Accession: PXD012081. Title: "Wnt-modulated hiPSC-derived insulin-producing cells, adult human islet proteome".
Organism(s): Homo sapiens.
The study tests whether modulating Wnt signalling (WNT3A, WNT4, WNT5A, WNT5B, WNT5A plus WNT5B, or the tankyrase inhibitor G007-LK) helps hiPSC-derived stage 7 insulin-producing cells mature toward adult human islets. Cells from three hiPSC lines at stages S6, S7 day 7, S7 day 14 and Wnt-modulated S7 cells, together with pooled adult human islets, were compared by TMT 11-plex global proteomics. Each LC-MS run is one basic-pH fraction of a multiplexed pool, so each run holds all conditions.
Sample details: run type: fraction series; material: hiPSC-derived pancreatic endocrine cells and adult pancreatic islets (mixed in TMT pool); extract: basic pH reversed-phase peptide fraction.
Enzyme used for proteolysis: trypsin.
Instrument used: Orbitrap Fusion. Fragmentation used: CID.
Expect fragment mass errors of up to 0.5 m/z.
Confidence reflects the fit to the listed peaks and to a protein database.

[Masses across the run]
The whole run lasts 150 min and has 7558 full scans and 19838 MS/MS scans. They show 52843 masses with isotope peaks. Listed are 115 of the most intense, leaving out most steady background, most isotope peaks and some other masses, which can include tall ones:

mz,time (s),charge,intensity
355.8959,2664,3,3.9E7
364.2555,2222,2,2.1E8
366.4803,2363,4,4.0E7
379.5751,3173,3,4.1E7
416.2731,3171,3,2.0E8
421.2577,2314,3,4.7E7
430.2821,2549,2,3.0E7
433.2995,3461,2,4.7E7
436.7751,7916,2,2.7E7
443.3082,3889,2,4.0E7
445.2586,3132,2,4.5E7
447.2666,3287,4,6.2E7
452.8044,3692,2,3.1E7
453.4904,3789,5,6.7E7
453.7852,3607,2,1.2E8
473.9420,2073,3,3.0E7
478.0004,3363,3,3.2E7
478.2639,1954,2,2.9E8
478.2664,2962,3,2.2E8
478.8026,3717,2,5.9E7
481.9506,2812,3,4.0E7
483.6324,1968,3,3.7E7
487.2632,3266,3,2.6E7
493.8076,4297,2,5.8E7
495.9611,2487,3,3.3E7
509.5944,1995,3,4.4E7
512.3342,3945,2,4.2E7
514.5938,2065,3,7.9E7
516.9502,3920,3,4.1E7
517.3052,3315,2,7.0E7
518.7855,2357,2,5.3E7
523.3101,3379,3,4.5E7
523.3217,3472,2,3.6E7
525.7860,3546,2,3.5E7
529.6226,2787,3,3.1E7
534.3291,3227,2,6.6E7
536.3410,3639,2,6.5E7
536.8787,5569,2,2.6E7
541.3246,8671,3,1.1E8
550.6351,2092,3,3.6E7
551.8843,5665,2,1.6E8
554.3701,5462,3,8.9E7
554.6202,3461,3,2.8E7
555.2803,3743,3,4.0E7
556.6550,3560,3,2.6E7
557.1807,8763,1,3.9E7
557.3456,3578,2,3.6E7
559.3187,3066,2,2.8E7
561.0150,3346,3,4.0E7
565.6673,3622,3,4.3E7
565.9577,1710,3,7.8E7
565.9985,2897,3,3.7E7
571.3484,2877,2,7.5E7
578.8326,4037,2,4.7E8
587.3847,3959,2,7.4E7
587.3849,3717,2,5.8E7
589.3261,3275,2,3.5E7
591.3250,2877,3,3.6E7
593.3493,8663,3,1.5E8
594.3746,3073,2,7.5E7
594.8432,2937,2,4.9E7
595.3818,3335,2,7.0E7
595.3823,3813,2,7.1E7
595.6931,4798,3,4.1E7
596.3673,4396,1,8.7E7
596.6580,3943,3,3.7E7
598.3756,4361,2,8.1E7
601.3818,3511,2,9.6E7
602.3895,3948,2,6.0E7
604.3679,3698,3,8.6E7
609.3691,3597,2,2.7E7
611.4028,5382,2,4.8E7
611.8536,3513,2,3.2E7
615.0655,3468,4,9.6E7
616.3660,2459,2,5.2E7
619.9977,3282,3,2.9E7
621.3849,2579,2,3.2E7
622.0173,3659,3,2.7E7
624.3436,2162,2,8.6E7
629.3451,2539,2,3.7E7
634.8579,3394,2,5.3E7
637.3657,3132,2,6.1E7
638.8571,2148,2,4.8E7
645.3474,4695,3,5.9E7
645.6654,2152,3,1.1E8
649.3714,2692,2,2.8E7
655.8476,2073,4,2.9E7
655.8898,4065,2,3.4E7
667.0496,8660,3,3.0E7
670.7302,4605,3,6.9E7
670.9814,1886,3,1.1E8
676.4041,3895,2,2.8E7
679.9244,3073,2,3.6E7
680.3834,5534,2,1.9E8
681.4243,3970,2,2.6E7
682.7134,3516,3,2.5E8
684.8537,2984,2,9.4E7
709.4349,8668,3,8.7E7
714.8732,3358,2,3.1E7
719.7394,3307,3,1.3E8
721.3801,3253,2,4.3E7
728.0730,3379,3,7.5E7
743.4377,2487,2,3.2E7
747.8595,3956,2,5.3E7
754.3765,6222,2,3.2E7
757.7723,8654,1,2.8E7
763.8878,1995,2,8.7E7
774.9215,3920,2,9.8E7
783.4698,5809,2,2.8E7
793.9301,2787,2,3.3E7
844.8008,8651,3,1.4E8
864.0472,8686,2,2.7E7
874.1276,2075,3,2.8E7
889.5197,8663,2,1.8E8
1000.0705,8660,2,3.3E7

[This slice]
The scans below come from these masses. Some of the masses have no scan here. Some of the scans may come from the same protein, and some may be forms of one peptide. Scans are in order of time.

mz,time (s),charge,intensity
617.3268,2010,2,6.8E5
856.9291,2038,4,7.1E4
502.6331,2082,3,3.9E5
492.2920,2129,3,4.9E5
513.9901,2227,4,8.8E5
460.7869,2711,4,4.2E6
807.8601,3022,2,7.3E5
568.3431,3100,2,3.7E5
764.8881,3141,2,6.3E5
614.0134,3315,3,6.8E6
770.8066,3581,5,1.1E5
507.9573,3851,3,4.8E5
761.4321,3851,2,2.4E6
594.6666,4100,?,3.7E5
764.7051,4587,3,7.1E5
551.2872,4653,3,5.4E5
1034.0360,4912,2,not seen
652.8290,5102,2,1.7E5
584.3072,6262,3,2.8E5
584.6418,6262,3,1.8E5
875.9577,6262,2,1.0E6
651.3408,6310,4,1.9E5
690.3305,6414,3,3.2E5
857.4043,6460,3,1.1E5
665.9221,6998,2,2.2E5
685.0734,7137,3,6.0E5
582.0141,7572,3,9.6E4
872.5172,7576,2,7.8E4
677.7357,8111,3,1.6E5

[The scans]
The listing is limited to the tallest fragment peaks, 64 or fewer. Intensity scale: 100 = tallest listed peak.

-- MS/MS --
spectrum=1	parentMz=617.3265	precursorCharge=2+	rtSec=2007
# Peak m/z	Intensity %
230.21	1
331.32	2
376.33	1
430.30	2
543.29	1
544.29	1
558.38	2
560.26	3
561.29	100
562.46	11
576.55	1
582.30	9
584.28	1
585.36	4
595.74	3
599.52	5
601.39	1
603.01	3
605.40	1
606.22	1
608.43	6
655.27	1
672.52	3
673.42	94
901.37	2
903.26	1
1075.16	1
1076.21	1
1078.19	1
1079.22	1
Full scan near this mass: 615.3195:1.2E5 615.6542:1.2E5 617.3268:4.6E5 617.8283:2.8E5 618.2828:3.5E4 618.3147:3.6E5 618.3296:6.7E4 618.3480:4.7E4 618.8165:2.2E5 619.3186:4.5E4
Hits: {"(tmt)-TVQDPMTGR": "high"}
Marked peaks: 430.30 [b2]; 558.38 [b3]; 561.29 [y5]; 562.46 [y5 iso1]; 608.43 [prec-H2O²⁺]; 673.42 [b4]

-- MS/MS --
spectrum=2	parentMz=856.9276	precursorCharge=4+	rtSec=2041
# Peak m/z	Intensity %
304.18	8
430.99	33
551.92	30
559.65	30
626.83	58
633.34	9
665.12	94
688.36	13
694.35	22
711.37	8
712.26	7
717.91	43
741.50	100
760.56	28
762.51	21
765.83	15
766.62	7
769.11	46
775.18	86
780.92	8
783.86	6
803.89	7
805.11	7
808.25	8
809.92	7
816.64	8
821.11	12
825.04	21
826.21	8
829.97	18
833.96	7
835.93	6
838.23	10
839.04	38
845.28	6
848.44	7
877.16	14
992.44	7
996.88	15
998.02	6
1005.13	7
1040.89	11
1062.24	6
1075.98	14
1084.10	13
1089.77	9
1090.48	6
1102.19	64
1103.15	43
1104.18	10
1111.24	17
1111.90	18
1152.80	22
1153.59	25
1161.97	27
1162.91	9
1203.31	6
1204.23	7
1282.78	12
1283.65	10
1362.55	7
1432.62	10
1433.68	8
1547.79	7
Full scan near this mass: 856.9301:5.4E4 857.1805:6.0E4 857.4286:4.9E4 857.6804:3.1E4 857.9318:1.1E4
Hits: {"(tmt)-K(tmt)SADAGSQK(tmt)DSDDSAATPQDETVEER": "high"}
Marked peaks: 304.18 [y2]; 430.99 [b4²⁺]; 551.92 [y9²⁺]; 633.34 [y5]; 665.12 [b13³⁺]; 717.91 [b15³⁺]; 741.50 [y18³⁺ or b16³⁺]; 765.83 [y14-NH3²⁺ or y14-H2O²⁺]; 775.18 [b17³⁺]; 780.92 [b9²⁺]; 783.86 [y19³⁺]; 838.23 [b10²⁺]; 877.16 [y7]; 996.88 [b13²⁺]; 1005.13 [y8]; 1040.89 [b14²⁺]; 1075.98 [b15²⁺]; 1102.19 [y9]; 1103.15 [y9 iso1]; 1111.24 [y18²⁺ or b16²⁺]; 1153.59 [b17-NH3²⁺ or b17-H2O²⁺]; 1161.97 [b17²⁺]; 1282.78 [y22²⁺]; 1432.62 [y13]; 1433.68 [y13 iso1]

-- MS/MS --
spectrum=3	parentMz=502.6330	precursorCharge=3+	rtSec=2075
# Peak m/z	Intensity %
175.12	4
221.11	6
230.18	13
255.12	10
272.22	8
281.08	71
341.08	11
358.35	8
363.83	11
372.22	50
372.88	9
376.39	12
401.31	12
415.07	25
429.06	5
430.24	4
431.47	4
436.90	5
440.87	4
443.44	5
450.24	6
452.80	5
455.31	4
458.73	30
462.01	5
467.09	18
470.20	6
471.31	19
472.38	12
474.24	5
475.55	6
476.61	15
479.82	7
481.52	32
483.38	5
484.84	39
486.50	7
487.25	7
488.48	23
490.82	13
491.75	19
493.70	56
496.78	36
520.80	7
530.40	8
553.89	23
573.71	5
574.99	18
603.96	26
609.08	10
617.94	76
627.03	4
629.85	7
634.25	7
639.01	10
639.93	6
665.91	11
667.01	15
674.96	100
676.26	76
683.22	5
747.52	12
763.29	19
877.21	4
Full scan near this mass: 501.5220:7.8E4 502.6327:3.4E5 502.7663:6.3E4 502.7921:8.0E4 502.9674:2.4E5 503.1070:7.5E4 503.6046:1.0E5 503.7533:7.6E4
Hits: {"(tmt)-QLYENK(tmt)PR": "high"}
Marked peaks: 175.12 [y1]; 255.12 [y2-NH3]; 272.22 [y2]; 358.35 [b1]; 372.22 [y4²⁺]; 436.90 [y5²⁺]; 443.44 [a2]; 471.31 [b2]; 496.78 [prec-H2O³⁺]; 574.99 [y7²⁺]; 609.08 [b6-H2O²⁺]; 617.94 [b6²⁺]; 634.25 [b3]; 763.29 [b4]

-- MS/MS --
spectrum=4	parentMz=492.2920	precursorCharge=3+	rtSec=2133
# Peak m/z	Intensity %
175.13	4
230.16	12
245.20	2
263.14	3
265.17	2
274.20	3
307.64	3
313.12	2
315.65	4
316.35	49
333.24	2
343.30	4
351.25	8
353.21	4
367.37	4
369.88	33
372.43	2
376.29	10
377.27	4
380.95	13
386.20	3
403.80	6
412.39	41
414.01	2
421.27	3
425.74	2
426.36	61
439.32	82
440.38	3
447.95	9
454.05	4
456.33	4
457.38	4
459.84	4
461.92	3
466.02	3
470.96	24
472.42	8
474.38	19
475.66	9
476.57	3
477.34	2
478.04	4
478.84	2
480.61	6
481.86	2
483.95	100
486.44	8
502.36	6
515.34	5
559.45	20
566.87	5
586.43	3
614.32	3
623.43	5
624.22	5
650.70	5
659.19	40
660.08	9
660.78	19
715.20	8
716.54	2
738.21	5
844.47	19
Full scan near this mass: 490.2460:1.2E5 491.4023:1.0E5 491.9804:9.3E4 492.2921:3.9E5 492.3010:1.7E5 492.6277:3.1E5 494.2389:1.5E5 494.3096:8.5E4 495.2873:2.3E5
Hits: {"(tmt)-IENEEVRK(tmt)": "high"}
Marked peaks: 316.35 [y3²⁺]; 343.30 [b1]; 376.29 [y1]; 377.27 [y1 iso1]; 380.95 [y4²⁺]; 472.42 [b2 or b6²⁺]; 486.44 [prec-H2O³⁺]; 502.36 [y6²⁺]; 566.87 [y7²⁺]; 586.43 [b3]; 715.20 [b4]; 844.47 [b5]

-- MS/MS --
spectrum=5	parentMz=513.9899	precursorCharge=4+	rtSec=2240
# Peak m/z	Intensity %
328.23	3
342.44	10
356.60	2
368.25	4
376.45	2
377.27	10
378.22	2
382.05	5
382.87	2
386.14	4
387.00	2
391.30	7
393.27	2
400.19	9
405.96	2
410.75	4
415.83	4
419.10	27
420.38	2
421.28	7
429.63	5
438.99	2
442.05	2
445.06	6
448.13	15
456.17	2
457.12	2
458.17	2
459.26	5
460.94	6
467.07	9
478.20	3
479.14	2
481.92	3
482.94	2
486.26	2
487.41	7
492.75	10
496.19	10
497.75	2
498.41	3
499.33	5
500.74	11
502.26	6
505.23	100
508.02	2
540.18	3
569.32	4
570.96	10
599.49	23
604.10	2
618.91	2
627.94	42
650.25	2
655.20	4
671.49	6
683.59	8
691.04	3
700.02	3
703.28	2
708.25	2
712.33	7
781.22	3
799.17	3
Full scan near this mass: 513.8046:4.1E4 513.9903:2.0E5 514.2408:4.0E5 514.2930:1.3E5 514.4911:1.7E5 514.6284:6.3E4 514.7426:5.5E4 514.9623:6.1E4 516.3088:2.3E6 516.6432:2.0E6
Hits: {"(tmt)-YFDGSGGN(deam)NHAVEHYR": "low", "(tmt)-YFDGSGGNN(deam)HAVEHYR": "low"}
The site of the modification is ambiguous.
Marked peaks for the leading candidate: 393.27 [b1]; 400.19 [y10³⁺ or b5²⁺]; 419.10 [y11³⁺]; 448.13 [y12³⁺]; 467.07 [y13³⁺]; 505.23 [y14³⁺]; 540.18 [b2]; 570.96 [y9²⁺]; 599.49 [y10²⁺]; 627.94 [y11²⁺]; 655.20 [b3]; 712.33 [b4]

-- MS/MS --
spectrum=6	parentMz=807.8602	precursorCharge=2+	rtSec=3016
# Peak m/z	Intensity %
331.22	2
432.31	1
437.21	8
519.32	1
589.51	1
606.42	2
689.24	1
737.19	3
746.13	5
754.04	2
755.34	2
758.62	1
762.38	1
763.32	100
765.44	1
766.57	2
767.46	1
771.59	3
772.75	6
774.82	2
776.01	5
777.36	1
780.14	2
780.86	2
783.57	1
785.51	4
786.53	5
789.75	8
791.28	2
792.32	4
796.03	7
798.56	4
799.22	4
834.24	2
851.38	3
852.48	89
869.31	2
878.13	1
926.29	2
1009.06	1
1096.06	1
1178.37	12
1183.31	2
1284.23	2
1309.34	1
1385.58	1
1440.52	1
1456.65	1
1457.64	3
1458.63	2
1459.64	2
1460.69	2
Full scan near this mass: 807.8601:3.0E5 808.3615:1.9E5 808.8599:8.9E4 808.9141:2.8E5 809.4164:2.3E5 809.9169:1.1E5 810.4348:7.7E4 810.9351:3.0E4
Hits: {"(tmt)-TTSSMDPNDMMR": "high"}
Marked peaks: 437.21 [y3]; 737.19 [b5]; 746.13 [y6-NH3]; 763.32 [y6]; 852.48 [b6]; 1178.37 [b9]

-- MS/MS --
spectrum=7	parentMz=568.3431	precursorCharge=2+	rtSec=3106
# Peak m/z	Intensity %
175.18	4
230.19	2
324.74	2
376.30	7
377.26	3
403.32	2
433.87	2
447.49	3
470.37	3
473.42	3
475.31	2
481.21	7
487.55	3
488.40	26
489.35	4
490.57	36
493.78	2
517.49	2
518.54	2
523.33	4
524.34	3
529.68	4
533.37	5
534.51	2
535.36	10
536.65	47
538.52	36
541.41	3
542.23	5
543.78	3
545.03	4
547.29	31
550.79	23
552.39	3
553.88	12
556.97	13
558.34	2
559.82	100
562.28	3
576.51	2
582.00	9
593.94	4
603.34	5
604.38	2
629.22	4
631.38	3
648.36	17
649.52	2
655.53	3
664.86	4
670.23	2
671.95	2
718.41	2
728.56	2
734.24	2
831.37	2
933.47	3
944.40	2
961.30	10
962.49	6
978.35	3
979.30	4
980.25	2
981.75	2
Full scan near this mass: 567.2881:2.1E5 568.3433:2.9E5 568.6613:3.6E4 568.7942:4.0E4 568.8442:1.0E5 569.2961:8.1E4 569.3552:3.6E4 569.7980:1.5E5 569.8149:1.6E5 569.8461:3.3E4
Hits: {"(tmt)-FRDSILR": "medium"}
Marked peaks: 175.18 [y1]; 377.26 [b1]; 470.37 [y4-H2O]; 488.40 [y4]; 489.35 [y4 iso1]; 533.37 [b2]; 534.51 [b2 iso1]; 559.82 [prec-H2O²⁺]; 603.34 [y5]; 604.38 [y5 iso1]; 631.38 [b3-NH3]; 648.36 [b3]; 649.52 [b3 iso1]; 718.41 [b4-NH3]; 831.37 [b5-NH3]

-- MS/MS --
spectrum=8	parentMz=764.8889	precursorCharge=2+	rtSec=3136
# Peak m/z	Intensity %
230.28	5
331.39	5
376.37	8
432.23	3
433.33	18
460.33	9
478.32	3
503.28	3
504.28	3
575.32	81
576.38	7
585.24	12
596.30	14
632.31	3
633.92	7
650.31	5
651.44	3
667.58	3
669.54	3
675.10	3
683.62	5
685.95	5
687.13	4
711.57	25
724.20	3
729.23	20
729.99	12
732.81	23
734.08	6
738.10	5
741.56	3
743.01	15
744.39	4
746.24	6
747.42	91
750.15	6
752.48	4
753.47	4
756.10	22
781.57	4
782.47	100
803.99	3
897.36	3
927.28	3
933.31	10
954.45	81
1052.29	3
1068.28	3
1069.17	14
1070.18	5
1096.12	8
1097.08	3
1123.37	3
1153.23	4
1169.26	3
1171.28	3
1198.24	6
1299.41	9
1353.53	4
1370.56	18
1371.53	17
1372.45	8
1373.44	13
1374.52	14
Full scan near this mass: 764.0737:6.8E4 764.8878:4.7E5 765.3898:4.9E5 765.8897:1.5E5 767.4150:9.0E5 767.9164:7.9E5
Hits: {"(tmt)-TEDGDWYGK(tmt)": "high"}
Marked peaks: 331.39 [b1]; 376.37 [y1]; 432.23 [a2]; 433.33 [y2]; 460.33 [b2]; 575.32 [b3]; 576.38 [b3 iso1]; 596.30 [y3]; 632.31 [b4]; 729.23 [b5-H2O]; 747.42 [b5]; 756.10 [prec-H2O²⁺]; 782.47 [y4]; 897.36 [y5]; 933.31 [b6]; 954.45 [y6]

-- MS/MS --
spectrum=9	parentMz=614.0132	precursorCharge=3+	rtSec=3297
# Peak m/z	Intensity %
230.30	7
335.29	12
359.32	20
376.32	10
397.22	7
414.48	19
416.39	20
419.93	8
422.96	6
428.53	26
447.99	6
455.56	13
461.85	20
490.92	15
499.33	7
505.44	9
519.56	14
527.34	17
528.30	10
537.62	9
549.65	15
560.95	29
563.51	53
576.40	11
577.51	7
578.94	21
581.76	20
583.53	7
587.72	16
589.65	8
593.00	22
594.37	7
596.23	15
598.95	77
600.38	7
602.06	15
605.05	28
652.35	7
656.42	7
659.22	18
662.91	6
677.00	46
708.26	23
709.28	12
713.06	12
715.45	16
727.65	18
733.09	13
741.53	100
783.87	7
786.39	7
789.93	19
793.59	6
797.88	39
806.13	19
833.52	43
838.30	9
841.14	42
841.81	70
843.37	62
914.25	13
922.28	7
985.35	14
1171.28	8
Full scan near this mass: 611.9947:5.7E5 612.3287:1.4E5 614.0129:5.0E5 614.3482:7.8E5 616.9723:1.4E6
Hits: {"(tmt)-SVPRGEAAGAVQELAR": "high"}
Marked peaks: 335.29 [b4²⁺]; 359.32 [y3]; 416.39 [b2]; 428.53 [b6²⁺]; 499.33 [b8²⁺]; 563.51 [b10²⁺]; 652.35 [b4-NH3]; 677.00 [b12²⁺]; 713.06 [y14²⁺]; 715.45 [y6]; 741.53 [b13²⁺]; 786.39 [y7]; 797.88 [b14²⁺]; 833.52 [b15²⁺]; 843.37 [y8]

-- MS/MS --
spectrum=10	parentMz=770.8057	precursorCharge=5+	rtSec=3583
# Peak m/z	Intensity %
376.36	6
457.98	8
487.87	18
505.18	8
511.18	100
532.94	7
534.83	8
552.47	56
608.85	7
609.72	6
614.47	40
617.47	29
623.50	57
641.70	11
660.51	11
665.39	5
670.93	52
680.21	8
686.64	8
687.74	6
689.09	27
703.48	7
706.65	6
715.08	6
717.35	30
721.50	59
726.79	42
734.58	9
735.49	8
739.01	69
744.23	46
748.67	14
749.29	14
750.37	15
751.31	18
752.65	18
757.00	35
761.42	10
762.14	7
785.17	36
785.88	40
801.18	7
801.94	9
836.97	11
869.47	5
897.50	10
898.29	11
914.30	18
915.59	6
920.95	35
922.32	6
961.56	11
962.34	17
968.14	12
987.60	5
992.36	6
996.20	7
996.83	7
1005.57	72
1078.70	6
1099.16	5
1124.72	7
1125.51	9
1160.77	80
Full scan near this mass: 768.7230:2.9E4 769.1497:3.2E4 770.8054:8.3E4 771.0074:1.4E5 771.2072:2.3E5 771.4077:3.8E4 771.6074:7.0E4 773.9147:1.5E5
Hits: {"(ac)-MEEGGRDK(tmt)APVQPQQSPAAAPGGTDEK(tmt)PSGK(tmt)": "high"}
Marked peaks: 376.36 [y1]; 487.87 [y5²⁺]; 552.47 [y6²⁺]; 614.47 [y15³⁺]; 617.47 [y4]; 623.50 [b9²⁺]; 660.51 [y8²⁺]; 670.93 [b16³⁺]; 689.09 [y9²⁺]; 717.35 [y10²⁺]; 721.50 [b11²⁺]; 726.79 [b18³⁺]; 761.42 [y19³⁺]; 785.88 [b12²⁺]; 836.97 [y13²⁺ or y21³⁺]; 898.29 [b14²⁺]; 920.95 [y15²⁺]; 962.34 [b15²⁺]; 1005.57 [b16²⁺]; 1125.51 [b19²⁺]; 1160.77 [b20²⁺]

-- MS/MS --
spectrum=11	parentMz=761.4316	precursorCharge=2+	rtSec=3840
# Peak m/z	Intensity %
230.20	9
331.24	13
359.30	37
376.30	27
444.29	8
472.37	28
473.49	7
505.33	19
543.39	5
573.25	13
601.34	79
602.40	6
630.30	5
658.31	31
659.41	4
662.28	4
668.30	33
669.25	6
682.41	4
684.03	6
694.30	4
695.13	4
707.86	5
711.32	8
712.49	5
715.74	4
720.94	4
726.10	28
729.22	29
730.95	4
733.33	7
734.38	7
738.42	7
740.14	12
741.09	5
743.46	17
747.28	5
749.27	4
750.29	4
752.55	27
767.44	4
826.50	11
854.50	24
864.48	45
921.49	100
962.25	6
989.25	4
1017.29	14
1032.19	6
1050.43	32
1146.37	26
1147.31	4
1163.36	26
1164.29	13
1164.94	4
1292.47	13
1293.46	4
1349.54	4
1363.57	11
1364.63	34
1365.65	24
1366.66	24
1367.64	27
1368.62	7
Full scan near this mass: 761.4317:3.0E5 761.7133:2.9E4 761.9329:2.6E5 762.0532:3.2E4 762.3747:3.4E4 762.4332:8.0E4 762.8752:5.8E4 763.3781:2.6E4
Hits: {"(tmt)-ELEGPVYEK(tmt)": "high"}
Marked peaks: 331.24 [a1]; 359.30 [b1]; 376.30 [y1]; 444.29 [a2]; 472.37 [b2]; 473.49 [b2 iso1]; 505.33 [y2]; 573.25 [a3]; 601.34 [b3]; 602.40 [b3 iso1]; 630.30 [a4]; 658.31 [b4]; 659.41 [b4 iso1]; 668.30 [y3]; 669.25 [y3 iso1]; 749.27 [y4-H2O]; 750.29 [y4-NH3]; 752.55 [prec-H2O²⁺]; 767.44 [y4]; 826.50 [a6]; 854.50 [b6]; 864.48 [y5]; 921.49 [y6]; 1017.29 [b7]; 1050.43 [y7]; 1146.37 [b8]; 1147.31 [b8 iso1]; 1163.36 [y8]; 1164.29 [y8 iso1]

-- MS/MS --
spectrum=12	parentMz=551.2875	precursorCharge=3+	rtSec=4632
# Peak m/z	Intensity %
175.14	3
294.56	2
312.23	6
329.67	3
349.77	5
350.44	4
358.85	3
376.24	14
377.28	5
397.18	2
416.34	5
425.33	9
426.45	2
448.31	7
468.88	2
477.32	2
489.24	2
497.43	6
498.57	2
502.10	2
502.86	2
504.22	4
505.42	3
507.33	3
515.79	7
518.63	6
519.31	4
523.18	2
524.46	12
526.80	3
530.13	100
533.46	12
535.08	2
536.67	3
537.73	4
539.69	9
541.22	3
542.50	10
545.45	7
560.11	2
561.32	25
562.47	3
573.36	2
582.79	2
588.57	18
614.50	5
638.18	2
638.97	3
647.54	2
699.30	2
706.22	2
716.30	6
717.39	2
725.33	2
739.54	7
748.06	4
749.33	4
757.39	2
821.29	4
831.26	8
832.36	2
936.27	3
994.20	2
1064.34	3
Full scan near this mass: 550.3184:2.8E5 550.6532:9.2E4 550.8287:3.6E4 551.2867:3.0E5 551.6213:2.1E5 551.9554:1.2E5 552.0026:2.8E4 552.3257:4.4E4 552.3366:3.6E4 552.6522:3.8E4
Hits: {"(tmt)-AM(ox)LPYDQYLHR": "high"}
Marked peaks: 175.14 [y1]; 312.23 [y2]; 416.34 [y6²⁺]; 425.33 [y3]; 426.45 [y3 iso1]; 448.31 [b2]; 468.88 [b6²⁺]; 561.32 [b3]; 562.47 [b3 iso1]; 588.57 [y4]; 614.50 [b8²⁺]; 716.30 [y5]; 717.39 [y5 iso1]; 739.54 [b10²⁺]; 831.26 [y6]; 832.36 [y6 iso1]

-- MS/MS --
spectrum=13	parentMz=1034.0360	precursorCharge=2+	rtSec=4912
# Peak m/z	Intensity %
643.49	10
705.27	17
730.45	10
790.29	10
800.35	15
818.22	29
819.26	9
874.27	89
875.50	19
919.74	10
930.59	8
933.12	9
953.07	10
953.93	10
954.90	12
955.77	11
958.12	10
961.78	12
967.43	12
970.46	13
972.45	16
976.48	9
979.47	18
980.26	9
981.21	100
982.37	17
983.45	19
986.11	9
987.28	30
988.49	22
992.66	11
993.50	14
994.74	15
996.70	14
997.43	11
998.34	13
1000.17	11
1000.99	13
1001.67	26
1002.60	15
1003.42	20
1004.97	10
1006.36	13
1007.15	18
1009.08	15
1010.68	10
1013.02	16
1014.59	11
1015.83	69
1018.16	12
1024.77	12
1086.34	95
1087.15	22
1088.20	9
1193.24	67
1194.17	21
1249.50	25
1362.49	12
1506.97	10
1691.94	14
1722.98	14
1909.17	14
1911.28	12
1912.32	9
Hits: {"(tmt)-DSEGSLYPDGSSGPLK(tmt)": "high"}
Marked peaks: 790.29 [a6]; 818.22 [b6]; 819.26 [b6 iso1]; 874.27 [y7]; 981.21 [b7]; 982.37 [b7 iso1]; 1024.77 [prec-H2O²⁺]; 1086.34 [y9]; 1087.15 [y9 iso1]; 1193.24 [b9]; 1194.17 [b9 iso1]; 1249.50 [y10]; 1362.49 [y11]

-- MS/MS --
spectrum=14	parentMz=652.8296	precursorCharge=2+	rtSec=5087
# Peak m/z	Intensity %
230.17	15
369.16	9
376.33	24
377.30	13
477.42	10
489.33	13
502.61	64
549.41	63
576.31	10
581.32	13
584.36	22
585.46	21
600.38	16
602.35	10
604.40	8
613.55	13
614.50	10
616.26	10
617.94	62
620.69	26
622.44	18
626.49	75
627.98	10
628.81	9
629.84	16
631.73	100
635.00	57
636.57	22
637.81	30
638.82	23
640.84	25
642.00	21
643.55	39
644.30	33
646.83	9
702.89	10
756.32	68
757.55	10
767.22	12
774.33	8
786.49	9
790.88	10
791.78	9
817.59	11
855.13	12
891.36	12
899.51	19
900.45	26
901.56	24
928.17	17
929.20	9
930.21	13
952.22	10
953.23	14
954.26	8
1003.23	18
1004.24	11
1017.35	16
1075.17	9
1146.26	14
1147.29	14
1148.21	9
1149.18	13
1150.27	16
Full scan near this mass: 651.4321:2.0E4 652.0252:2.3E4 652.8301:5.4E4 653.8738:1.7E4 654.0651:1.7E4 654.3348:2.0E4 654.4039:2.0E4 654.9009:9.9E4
Hits: {"(tmt)-FGDMSYSIR": "fairly high"}
Marked peaks: 549.41 [b3]; 643.55 [prec-H2O²⁺]; 756.32 [y6]; 767.22 [b5]; 930.21 [b6]; 1017.35 [b7]

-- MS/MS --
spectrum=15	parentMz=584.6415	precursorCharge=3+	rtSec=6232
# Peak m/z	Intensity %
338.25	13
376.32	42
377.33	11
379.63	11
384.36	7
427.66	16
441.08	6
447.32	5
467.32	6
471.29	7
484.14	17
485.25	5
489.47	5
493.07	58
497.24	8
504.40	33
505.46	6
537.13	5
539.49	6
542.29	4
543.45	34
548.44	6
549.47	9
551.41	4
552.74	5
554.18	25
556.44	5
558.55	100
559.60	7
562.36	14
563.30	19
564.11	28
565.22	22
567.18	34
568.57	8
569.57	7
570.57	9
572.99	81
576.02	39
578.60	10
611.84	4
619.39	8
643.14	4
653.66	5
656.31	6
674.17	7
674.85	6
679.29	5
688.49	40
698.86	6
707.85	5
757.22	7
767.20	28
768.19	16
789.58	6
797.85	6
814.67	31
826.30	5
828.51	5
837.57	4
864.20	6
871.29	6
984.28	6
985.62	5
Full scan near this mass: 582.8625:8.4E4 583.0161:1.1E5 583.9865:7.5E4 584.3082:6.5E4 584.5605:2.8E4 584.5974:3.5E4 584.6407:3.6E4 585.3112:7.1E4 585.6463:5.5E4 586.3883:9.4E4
Hits: {"(tmt)-LQANTNLWNEYR selected as M+1": "medium"}
Marked peaks: 338.25 [y2]; 467.32 [y3]; 471.29 [b2]; 493.07 [b7²⁺]; 542.29 [b3]; 548.44 [y8²⁺]; 563.30 [y4-H2O]; 564.11 [y4-NH3]; 578.60 [prec-H2O³⁺]; 656.31 [b4]; 767.20 [y5]; 768.19 [y5 iso1]

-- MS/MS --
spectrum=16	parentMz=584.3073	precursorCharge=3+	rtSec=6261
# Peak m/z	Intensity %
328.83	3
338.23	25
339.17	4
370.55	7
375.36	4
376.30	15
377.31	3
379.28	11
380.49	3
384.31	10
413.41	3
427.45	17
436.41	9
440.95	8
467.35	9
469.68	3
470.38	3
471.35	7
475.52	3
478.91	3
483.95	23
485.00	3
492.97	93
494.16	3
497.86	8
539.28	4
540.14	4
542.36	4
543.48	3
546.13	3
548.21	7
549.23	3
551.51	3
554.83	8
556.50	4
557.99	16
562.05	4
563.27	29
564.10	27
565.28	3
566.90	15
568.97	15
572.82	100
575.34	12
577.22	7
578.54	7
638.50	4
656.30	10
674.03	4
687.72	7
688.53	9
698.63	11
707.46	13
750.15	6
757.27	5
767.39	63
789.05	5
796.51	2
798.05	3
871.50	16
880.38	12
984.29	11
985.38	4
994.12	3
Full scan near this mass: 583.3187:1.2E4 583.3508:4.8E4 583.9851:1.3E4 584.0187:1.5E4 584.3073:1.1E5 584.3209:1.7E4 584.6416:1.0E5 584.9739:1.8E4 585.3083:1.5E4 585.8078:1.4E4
Hits: {"(tmt)-LQANTNLWNEYR": "high"}
Marked peaks: 338.23 [y2]; 384.31 [y5²⁺]; 427.45 [b6-H2O²⁺]; 436.41 [b6²⁺]; 440.95 [y6²⁺]; 467.35 [y3]; 471.35 [b2]; 483.95 [b7-H2O²⁺]; 492.97 [b7²⁺]; 497.86 [y7²⁺]; 542.36 [b3]; 563.27 [y4-H2O]; 656.30 [b4]; 698.63 [b10-H2O²⁺]; 707.46 [b10²⁺]; 767.39 [y5]; 871.50 [b6]; 880.38 [y6]

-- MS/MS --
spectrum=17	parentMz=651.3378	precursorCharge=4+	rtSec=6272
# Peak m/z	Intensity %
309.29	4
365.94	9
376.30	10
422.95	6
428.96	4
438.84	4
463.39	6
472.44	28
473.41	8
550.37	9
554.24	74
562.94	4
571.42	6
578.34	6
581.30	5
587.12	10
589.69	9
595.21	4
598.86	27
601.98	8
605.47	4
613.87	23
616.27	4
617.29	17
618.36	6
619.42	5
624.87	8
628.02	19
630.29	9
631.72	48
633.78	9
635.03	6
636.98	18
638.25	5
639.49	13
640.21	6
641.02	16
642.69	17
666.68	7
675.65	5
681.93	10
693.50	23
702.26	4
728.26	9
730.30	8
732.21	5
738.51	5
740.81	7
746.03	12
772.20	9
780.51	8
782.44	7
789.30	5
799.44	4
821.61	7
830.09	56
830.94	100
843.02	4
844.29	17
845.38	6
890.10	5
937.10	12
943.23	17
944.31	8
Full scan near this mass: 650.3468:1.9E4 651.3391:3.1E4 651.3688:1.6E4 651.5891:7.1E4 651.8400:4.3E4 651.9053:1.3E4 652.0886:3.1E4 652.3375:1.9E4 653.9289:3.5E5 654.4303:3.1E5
Hits: {"(tmt)-QC(cam)VINVPSLC(cam)GMDHTEK(tmt)R": "fairly high"}
Marked peaks: 554.24 [y12³⁺]; 587.12 [y13³⁺]; 601.98 [y8²⁺]; 617.29 [b3]; 618.36 [b3 iso1]; 681.93 [y9²⁺]; 730.30 [b4]; 830.09 [y12²⁺]; 844.29 [b5]; 845.38 [b5 iso1]; 937.10 [y14²⁺]; 943.23 [b6]; 944.31 [b6 iso1]

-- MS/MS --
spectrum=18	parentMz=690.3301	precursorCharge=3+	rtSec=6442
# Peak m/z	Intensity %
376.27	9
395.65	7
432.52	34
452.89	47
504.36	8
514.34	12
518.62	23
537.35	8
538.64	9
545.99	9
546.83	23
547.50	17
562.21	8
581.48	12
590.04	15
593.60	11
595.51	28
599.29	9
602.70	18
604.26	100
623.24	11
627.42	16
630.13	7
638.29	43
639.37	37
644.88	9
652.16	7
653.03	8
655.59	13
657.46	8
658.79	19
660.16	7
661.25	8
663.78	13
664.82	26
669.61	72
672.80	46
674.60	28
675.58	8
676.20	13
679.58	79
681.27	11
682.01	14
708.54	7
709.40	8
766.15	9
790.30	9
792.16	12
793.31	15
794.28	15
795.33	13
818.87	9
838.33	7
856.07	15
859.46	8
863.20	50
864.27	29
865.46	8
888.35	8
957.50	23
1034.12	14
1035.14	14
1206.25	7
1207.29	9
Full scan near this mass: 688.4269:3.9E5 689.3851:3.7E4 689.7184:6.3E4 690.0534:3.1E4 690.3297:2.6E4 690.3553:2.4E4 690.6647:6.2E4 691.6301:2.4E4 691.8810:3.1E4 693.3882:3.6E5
Hits: {"(tmt)-FHIYNMGNPGFEEER": "high"}
Marked peaks: 395.65 [b4²⁺]; 432.52 [y7²⁺]; 452.89 [b5²⁺]; 514.34 [b2]; 518.62 [b6²⁺]; 546.83 [b7²⁺]; 562.21 [y4]; 599.29 [a3]; 604.26 [b8²⁺]; 627.42 [b3]; 652.16 [b9²⁺]; 681.27 [b10²⁺]; 709.40 [y5]; 766.15 [y6]; 790.30 [b4]; 818.87 [b12²⁺]; 863.20 [y7]; 864.27 [y7 iso1]

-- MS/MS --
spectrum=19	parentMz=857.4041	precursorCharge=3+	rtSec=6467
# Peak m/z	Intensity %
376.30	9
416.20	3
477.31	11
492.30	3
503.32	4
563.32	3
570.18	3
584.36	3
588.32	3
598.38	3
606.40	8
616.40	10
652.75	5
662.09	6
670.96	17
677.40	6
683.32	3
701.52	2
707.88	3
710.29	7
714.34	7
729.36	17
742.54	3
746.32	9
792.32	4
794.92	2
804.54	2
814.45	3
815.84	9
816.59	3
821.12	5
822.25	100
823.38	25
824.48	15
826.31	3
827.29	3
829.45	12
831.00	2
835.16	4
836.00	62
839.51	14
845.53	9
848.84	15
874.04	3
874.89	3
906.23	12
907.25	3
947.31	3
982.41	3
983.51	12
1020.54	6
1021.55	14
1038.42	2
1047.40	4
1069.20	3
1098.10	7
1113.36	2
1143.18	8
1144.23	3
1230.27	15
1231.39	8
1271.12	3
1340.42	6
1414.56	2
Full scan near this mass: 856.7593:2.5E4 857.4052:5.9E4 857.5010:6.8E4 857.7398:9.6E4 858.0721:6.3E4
Hits: {"(tmt)-TTMFIC(cam)C(cam)SPSSYNDAETK(tmt)": "high"}
Marked peaks: 376.30 [y1]; 477.31 [y2]; 563.32 [b3]; 588.32 [y3-H2O]; 606.40 [y3]; 670.96 [y10²⁺]; 677.40 [y4]; 707.88 [b10²⁺]; 710.29 [b4]; 714.34 [y11²⁺]; 792.32 [y5]; 906.23 [y6]; 907.25 [y6 iso1]; 947.31 [b14²⁺]; 983.51 [b6]; 1047.40 [b16²⁺]; 1098.10 [b17²⁺]; 1230.27 [b8]; 1231.39 [b8 iso1]; 1414.56 [b10]

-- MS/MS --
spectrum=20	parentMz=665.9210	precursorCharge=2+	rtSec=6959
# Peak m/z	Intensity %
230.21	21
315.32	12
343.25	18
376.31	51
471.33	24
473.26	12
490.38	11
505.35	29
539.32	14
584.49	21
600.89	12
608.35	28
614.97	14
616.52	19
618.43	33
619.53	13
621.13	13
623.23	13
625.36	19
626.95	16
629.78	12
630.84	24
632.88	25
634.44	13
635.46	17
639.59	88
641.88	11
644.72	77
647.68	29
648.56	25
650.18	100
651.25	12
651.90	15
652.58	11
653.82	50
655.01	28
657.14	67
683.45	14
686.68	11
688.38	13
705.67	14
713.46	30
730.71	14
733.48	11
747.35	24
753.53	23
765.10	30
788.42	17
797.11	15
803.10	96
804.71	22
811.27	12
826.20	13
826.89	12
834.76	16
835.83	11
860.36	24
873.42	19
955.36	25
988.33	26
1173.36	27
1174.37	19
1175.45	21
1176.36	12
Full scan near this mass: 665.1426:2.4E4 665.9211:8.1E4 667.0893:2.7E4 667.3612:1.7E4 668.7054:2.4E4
Hits: {"(tmt)-LQLELEK(tmt)": "fairly high", "(tmt)-LQLLEEK(tmt)": "very low"}
Another sequence also explains some of the peaks.
Marked peaks for the leading candidate: 315.32 [a1]; 343.25 [b1]; 376.31 [y1]; 471.33 [b2]; 505.35 [y2]; 584.49 [b3]; 618.43 [y3]; 619.53 [y3 iso1]; 657.14 [prec-H2O²⁺]; 713.46 [b4]; 747.35 [y4]

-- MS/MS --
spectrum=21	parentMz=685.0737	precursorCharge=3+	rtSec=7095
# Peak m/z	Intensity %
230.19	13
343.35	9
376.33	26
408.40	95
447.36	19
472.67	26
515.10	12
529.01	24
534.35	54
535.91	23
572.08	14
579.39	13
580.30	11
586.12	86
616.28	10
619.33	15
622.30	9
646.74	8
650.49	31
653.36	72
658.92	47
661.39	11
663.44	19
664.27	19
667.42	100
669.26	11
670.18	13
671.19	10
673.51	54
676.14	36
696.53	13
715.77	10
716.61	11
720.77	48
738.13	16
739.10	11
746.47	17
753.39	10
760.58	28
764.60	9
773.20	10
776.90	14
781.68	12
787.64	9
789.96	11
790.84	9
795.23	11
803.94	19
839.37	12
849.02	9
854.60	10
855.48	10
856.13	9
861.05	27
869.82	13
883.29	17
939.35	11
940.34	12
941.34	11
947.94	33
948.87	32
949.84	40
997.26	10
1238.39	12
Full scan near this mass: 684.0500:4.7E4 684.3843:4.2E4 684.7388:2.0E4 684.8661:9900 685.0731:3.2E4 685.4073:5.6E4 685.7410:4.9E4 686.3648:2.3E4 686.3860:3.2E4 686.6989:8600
Hits: {"(tmt)-IK(tmt)DQLNYWSAK(tmt)": "high"}
Marked peaks: 343.35 [b1]; 376.33 [y1]; 408.40 [b3²⁺]; 447.36 [y2]; 529.01 [b5²⁺]; 534.35 [y3]; 586.12 [b6²⁺]; 667.42 [b7²⁺]; 760.58 [b8²⁺]; 787.64 [a3]; 795.23 [b9-H2O²⁺]; 803.94 [b9²⁺]; 839.37 [b10²⁺]; 856.13 [y10²⁺]

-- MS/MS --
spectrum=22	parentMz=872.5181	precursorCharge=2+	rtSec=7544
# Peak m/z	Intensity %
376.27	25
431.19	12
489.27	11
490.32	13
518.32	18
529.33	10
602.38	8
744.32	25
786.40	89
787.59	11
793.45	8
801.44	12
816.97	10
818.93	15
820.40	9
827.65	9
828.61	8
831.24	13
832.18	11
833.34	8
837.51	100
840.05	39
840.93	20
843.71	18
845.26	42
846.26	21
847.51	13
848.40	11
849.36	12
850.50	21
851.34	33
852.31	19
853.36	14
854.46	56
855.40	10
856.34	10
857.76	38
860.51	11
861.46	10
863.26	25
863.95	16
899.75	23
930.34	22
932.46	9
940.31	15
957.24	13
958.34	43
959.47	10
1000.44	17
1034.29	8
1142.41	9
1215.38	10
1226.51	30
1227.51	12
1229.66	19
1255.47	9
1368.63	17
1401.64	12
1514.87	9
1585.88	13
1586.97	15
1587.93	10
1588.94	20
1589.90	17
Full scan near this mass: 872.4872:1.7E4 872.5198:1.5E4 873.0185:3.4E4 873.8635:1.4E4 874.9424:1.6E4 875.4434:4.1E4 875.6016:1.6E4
Hits: {"(tmt)-GGSSPETLPSLLK(tmt)": "high"}
Marked peaks: 376.27 [y1]; 431.19 [b3]; 489.27 [y2]; 518.32 [b4]; 602.38 [y3]; 744.32 [b6]; 786.40 [y5]; 787.59 [y5 iso1]; 845.26 [b7]; 846.26 [b7 iso1]; 863.26 [prec-H2O²⁺]; 940.31 [b8-H2O]; 958.34 [b8]; 959.47 [b8 iso1]; 1000.44 [y7]; 1142.41 [b10]; 1226.51 [y9]; 1227.51 [y9 iso1]; 1255.47 [b11]; 1368.63 [b12]

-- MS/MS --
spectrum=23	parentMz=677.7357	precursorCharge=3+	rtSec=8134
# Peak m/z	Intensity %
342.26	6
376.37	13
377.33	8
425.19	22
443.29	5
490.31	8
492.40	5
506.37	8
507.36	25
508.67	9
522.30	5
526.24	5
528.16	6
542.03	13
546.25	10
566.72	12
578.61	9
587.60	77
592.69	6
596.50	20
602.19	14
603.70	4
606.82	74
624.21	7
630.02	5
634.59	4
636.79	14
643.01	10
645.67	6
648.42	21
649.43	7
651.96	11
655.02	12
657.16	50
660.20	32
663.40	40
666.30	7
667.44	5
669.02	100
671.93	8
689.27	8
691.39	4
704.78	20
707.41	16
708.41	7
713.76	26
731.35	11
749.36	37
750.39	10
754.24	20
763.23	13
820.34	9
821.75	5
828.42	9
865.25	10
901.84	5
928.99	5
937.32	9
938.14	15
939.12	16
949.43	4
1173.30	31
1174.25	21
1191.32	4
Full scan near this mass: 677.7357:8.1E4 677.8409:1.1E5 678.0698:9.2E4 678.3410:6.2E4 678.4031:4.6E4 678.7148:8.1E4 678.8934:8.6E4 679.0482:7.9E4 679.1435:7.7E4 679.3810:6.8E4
Hits: {"(tmt)-FK(tmt)NYAELTVMK(tmt)": "high"}
Marked peaks: 376.37 [y1]; 425.19 [b3²⁺]; 490.31 [y2-NH3]; 506.37 [b4²⁺]; 507.36 [y2]; 542.03 [b5²⁺]; 592.69 [y8²⁺]; 606.82 [b6²⁺]; 671.93 [prec-H2O³⁺]; 707.41 [y4]; 708.41 [y4 iso1]; 713.76 [b8²⁺]; 754.24 [b9-H2O²⁺]; 763.23 [b9²⁺]; 828.42 [b10²⁺ or y10²⁺]; 949.43 [y6]

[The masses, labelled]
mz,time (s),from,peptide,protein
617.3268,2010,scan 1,(tmt)-TVQDPMTGR,BOP1
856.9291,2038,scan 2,(tmt)-K(tmt)SADAGSQK(tmt)DSDDSAATPQDETVEER,TRIO
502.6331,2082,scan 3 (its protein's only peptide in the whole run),(tmt)-QLYENK(tmt)PR,NTS (rests on one peptide)
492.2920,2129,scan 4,(tmt)-IENEEVRK(tmt),SRGAP3
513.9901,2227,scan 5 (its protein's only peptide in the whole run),(tmt)-YFDGSGGN(deam)NHAVEHYR (site uncertain),USP5 (rests on one peptide)
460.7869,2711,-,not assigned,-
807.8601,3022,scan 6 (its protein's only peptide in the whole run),(tmt)-TTSSMDPNDMMR,MARK1 (rests on one peptide)
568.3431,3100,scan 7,(tmt)-FRDSILR (uncertain),"FASN, if the peptide is right"
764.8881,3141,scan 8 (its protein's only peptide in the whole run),(tmt)-TEDGDWYGK(tmt),SLFN5 (or a close relative) (rests on one peptide)
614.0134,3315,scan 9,(tmt)-SVPRGEAAGAVQELAR,PCSK1N
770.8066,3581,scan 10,(ac)-MEEGGRDK(tmt)APVQPQQSPAAAPGGTDEK(tmt)PSGK(tmt),PSMD2
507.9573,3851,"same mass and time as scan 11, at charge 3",(tmt)-ELEGPVYEK(tmt),SRGAP3
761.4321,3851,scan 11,(tmt)-ELEGPVYEK(tmt),SRGAP3
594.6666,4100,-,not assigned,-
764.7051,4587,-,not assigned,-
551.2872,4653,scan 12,(tmt)-AM(ox)LPYDQYLHR,GPI
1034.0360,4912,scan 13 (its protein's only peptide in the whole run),(tmt)-DSEGSLYPDGSSGPLK(tmt),HEPH (rests on one peptide)
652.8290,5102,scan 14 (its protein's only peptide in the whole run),(tmt)-FGDMSYSIR,TPD52L1 (rests on one peptide)
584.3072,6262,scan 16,(tmt)-LQANTNLWNEYR,EPM2AIP1
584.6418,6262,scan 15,(tmt)-LQANTNLWNEYR selected as M+1 (uncertain),"EPM2AIP1, if the peptide is right"
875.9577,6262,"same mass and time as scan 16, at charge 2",(tmt)-LQANTNLWNEYR,EPM2AIP1
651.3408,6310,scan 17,(tmt)-QC(cam)VINVPSLC(cam)GMDHTEK(tmt)R,PRKCA
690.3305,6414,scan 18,(tmt)-FHIYNMGNPGFEEER,GRK5
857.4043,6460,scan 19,(tmt)-TTMFIC(cam)C(cam)SPSSYNDAETK(tmt),KIF5A
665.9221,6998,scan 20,(tmt)-LQLELEK(tmt),KIF5A
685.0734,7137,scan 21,(tmt)-IK(tmt)DQLNYWSAK(tmt),MICAL1
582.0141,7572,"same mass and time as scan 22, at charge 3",(tmt)-GGSSPETLPSLLK(tmt),MACF1
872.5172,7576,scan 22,(tmt)-GGSSPETLPSLLK(tmt),MACF1
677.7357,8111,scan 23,(tmt)-FK(tmt)NYAELTVMK(tmt),CLASP2

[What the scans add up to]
- Scans 4 and 11: 2 peptides of SLIT-ROBO Rho GTPase-activating protein 3 (SRGAP3, O43295). These scans cover residues 371-378 and 699-707 of its 1099 residues.
- Scans 19 and 20: 2 peptides of Kinesin heavy chain isoform 5A (KIF5A, Q12840). These scans cover residues 298-315 and 738-744 of its 1032 residues.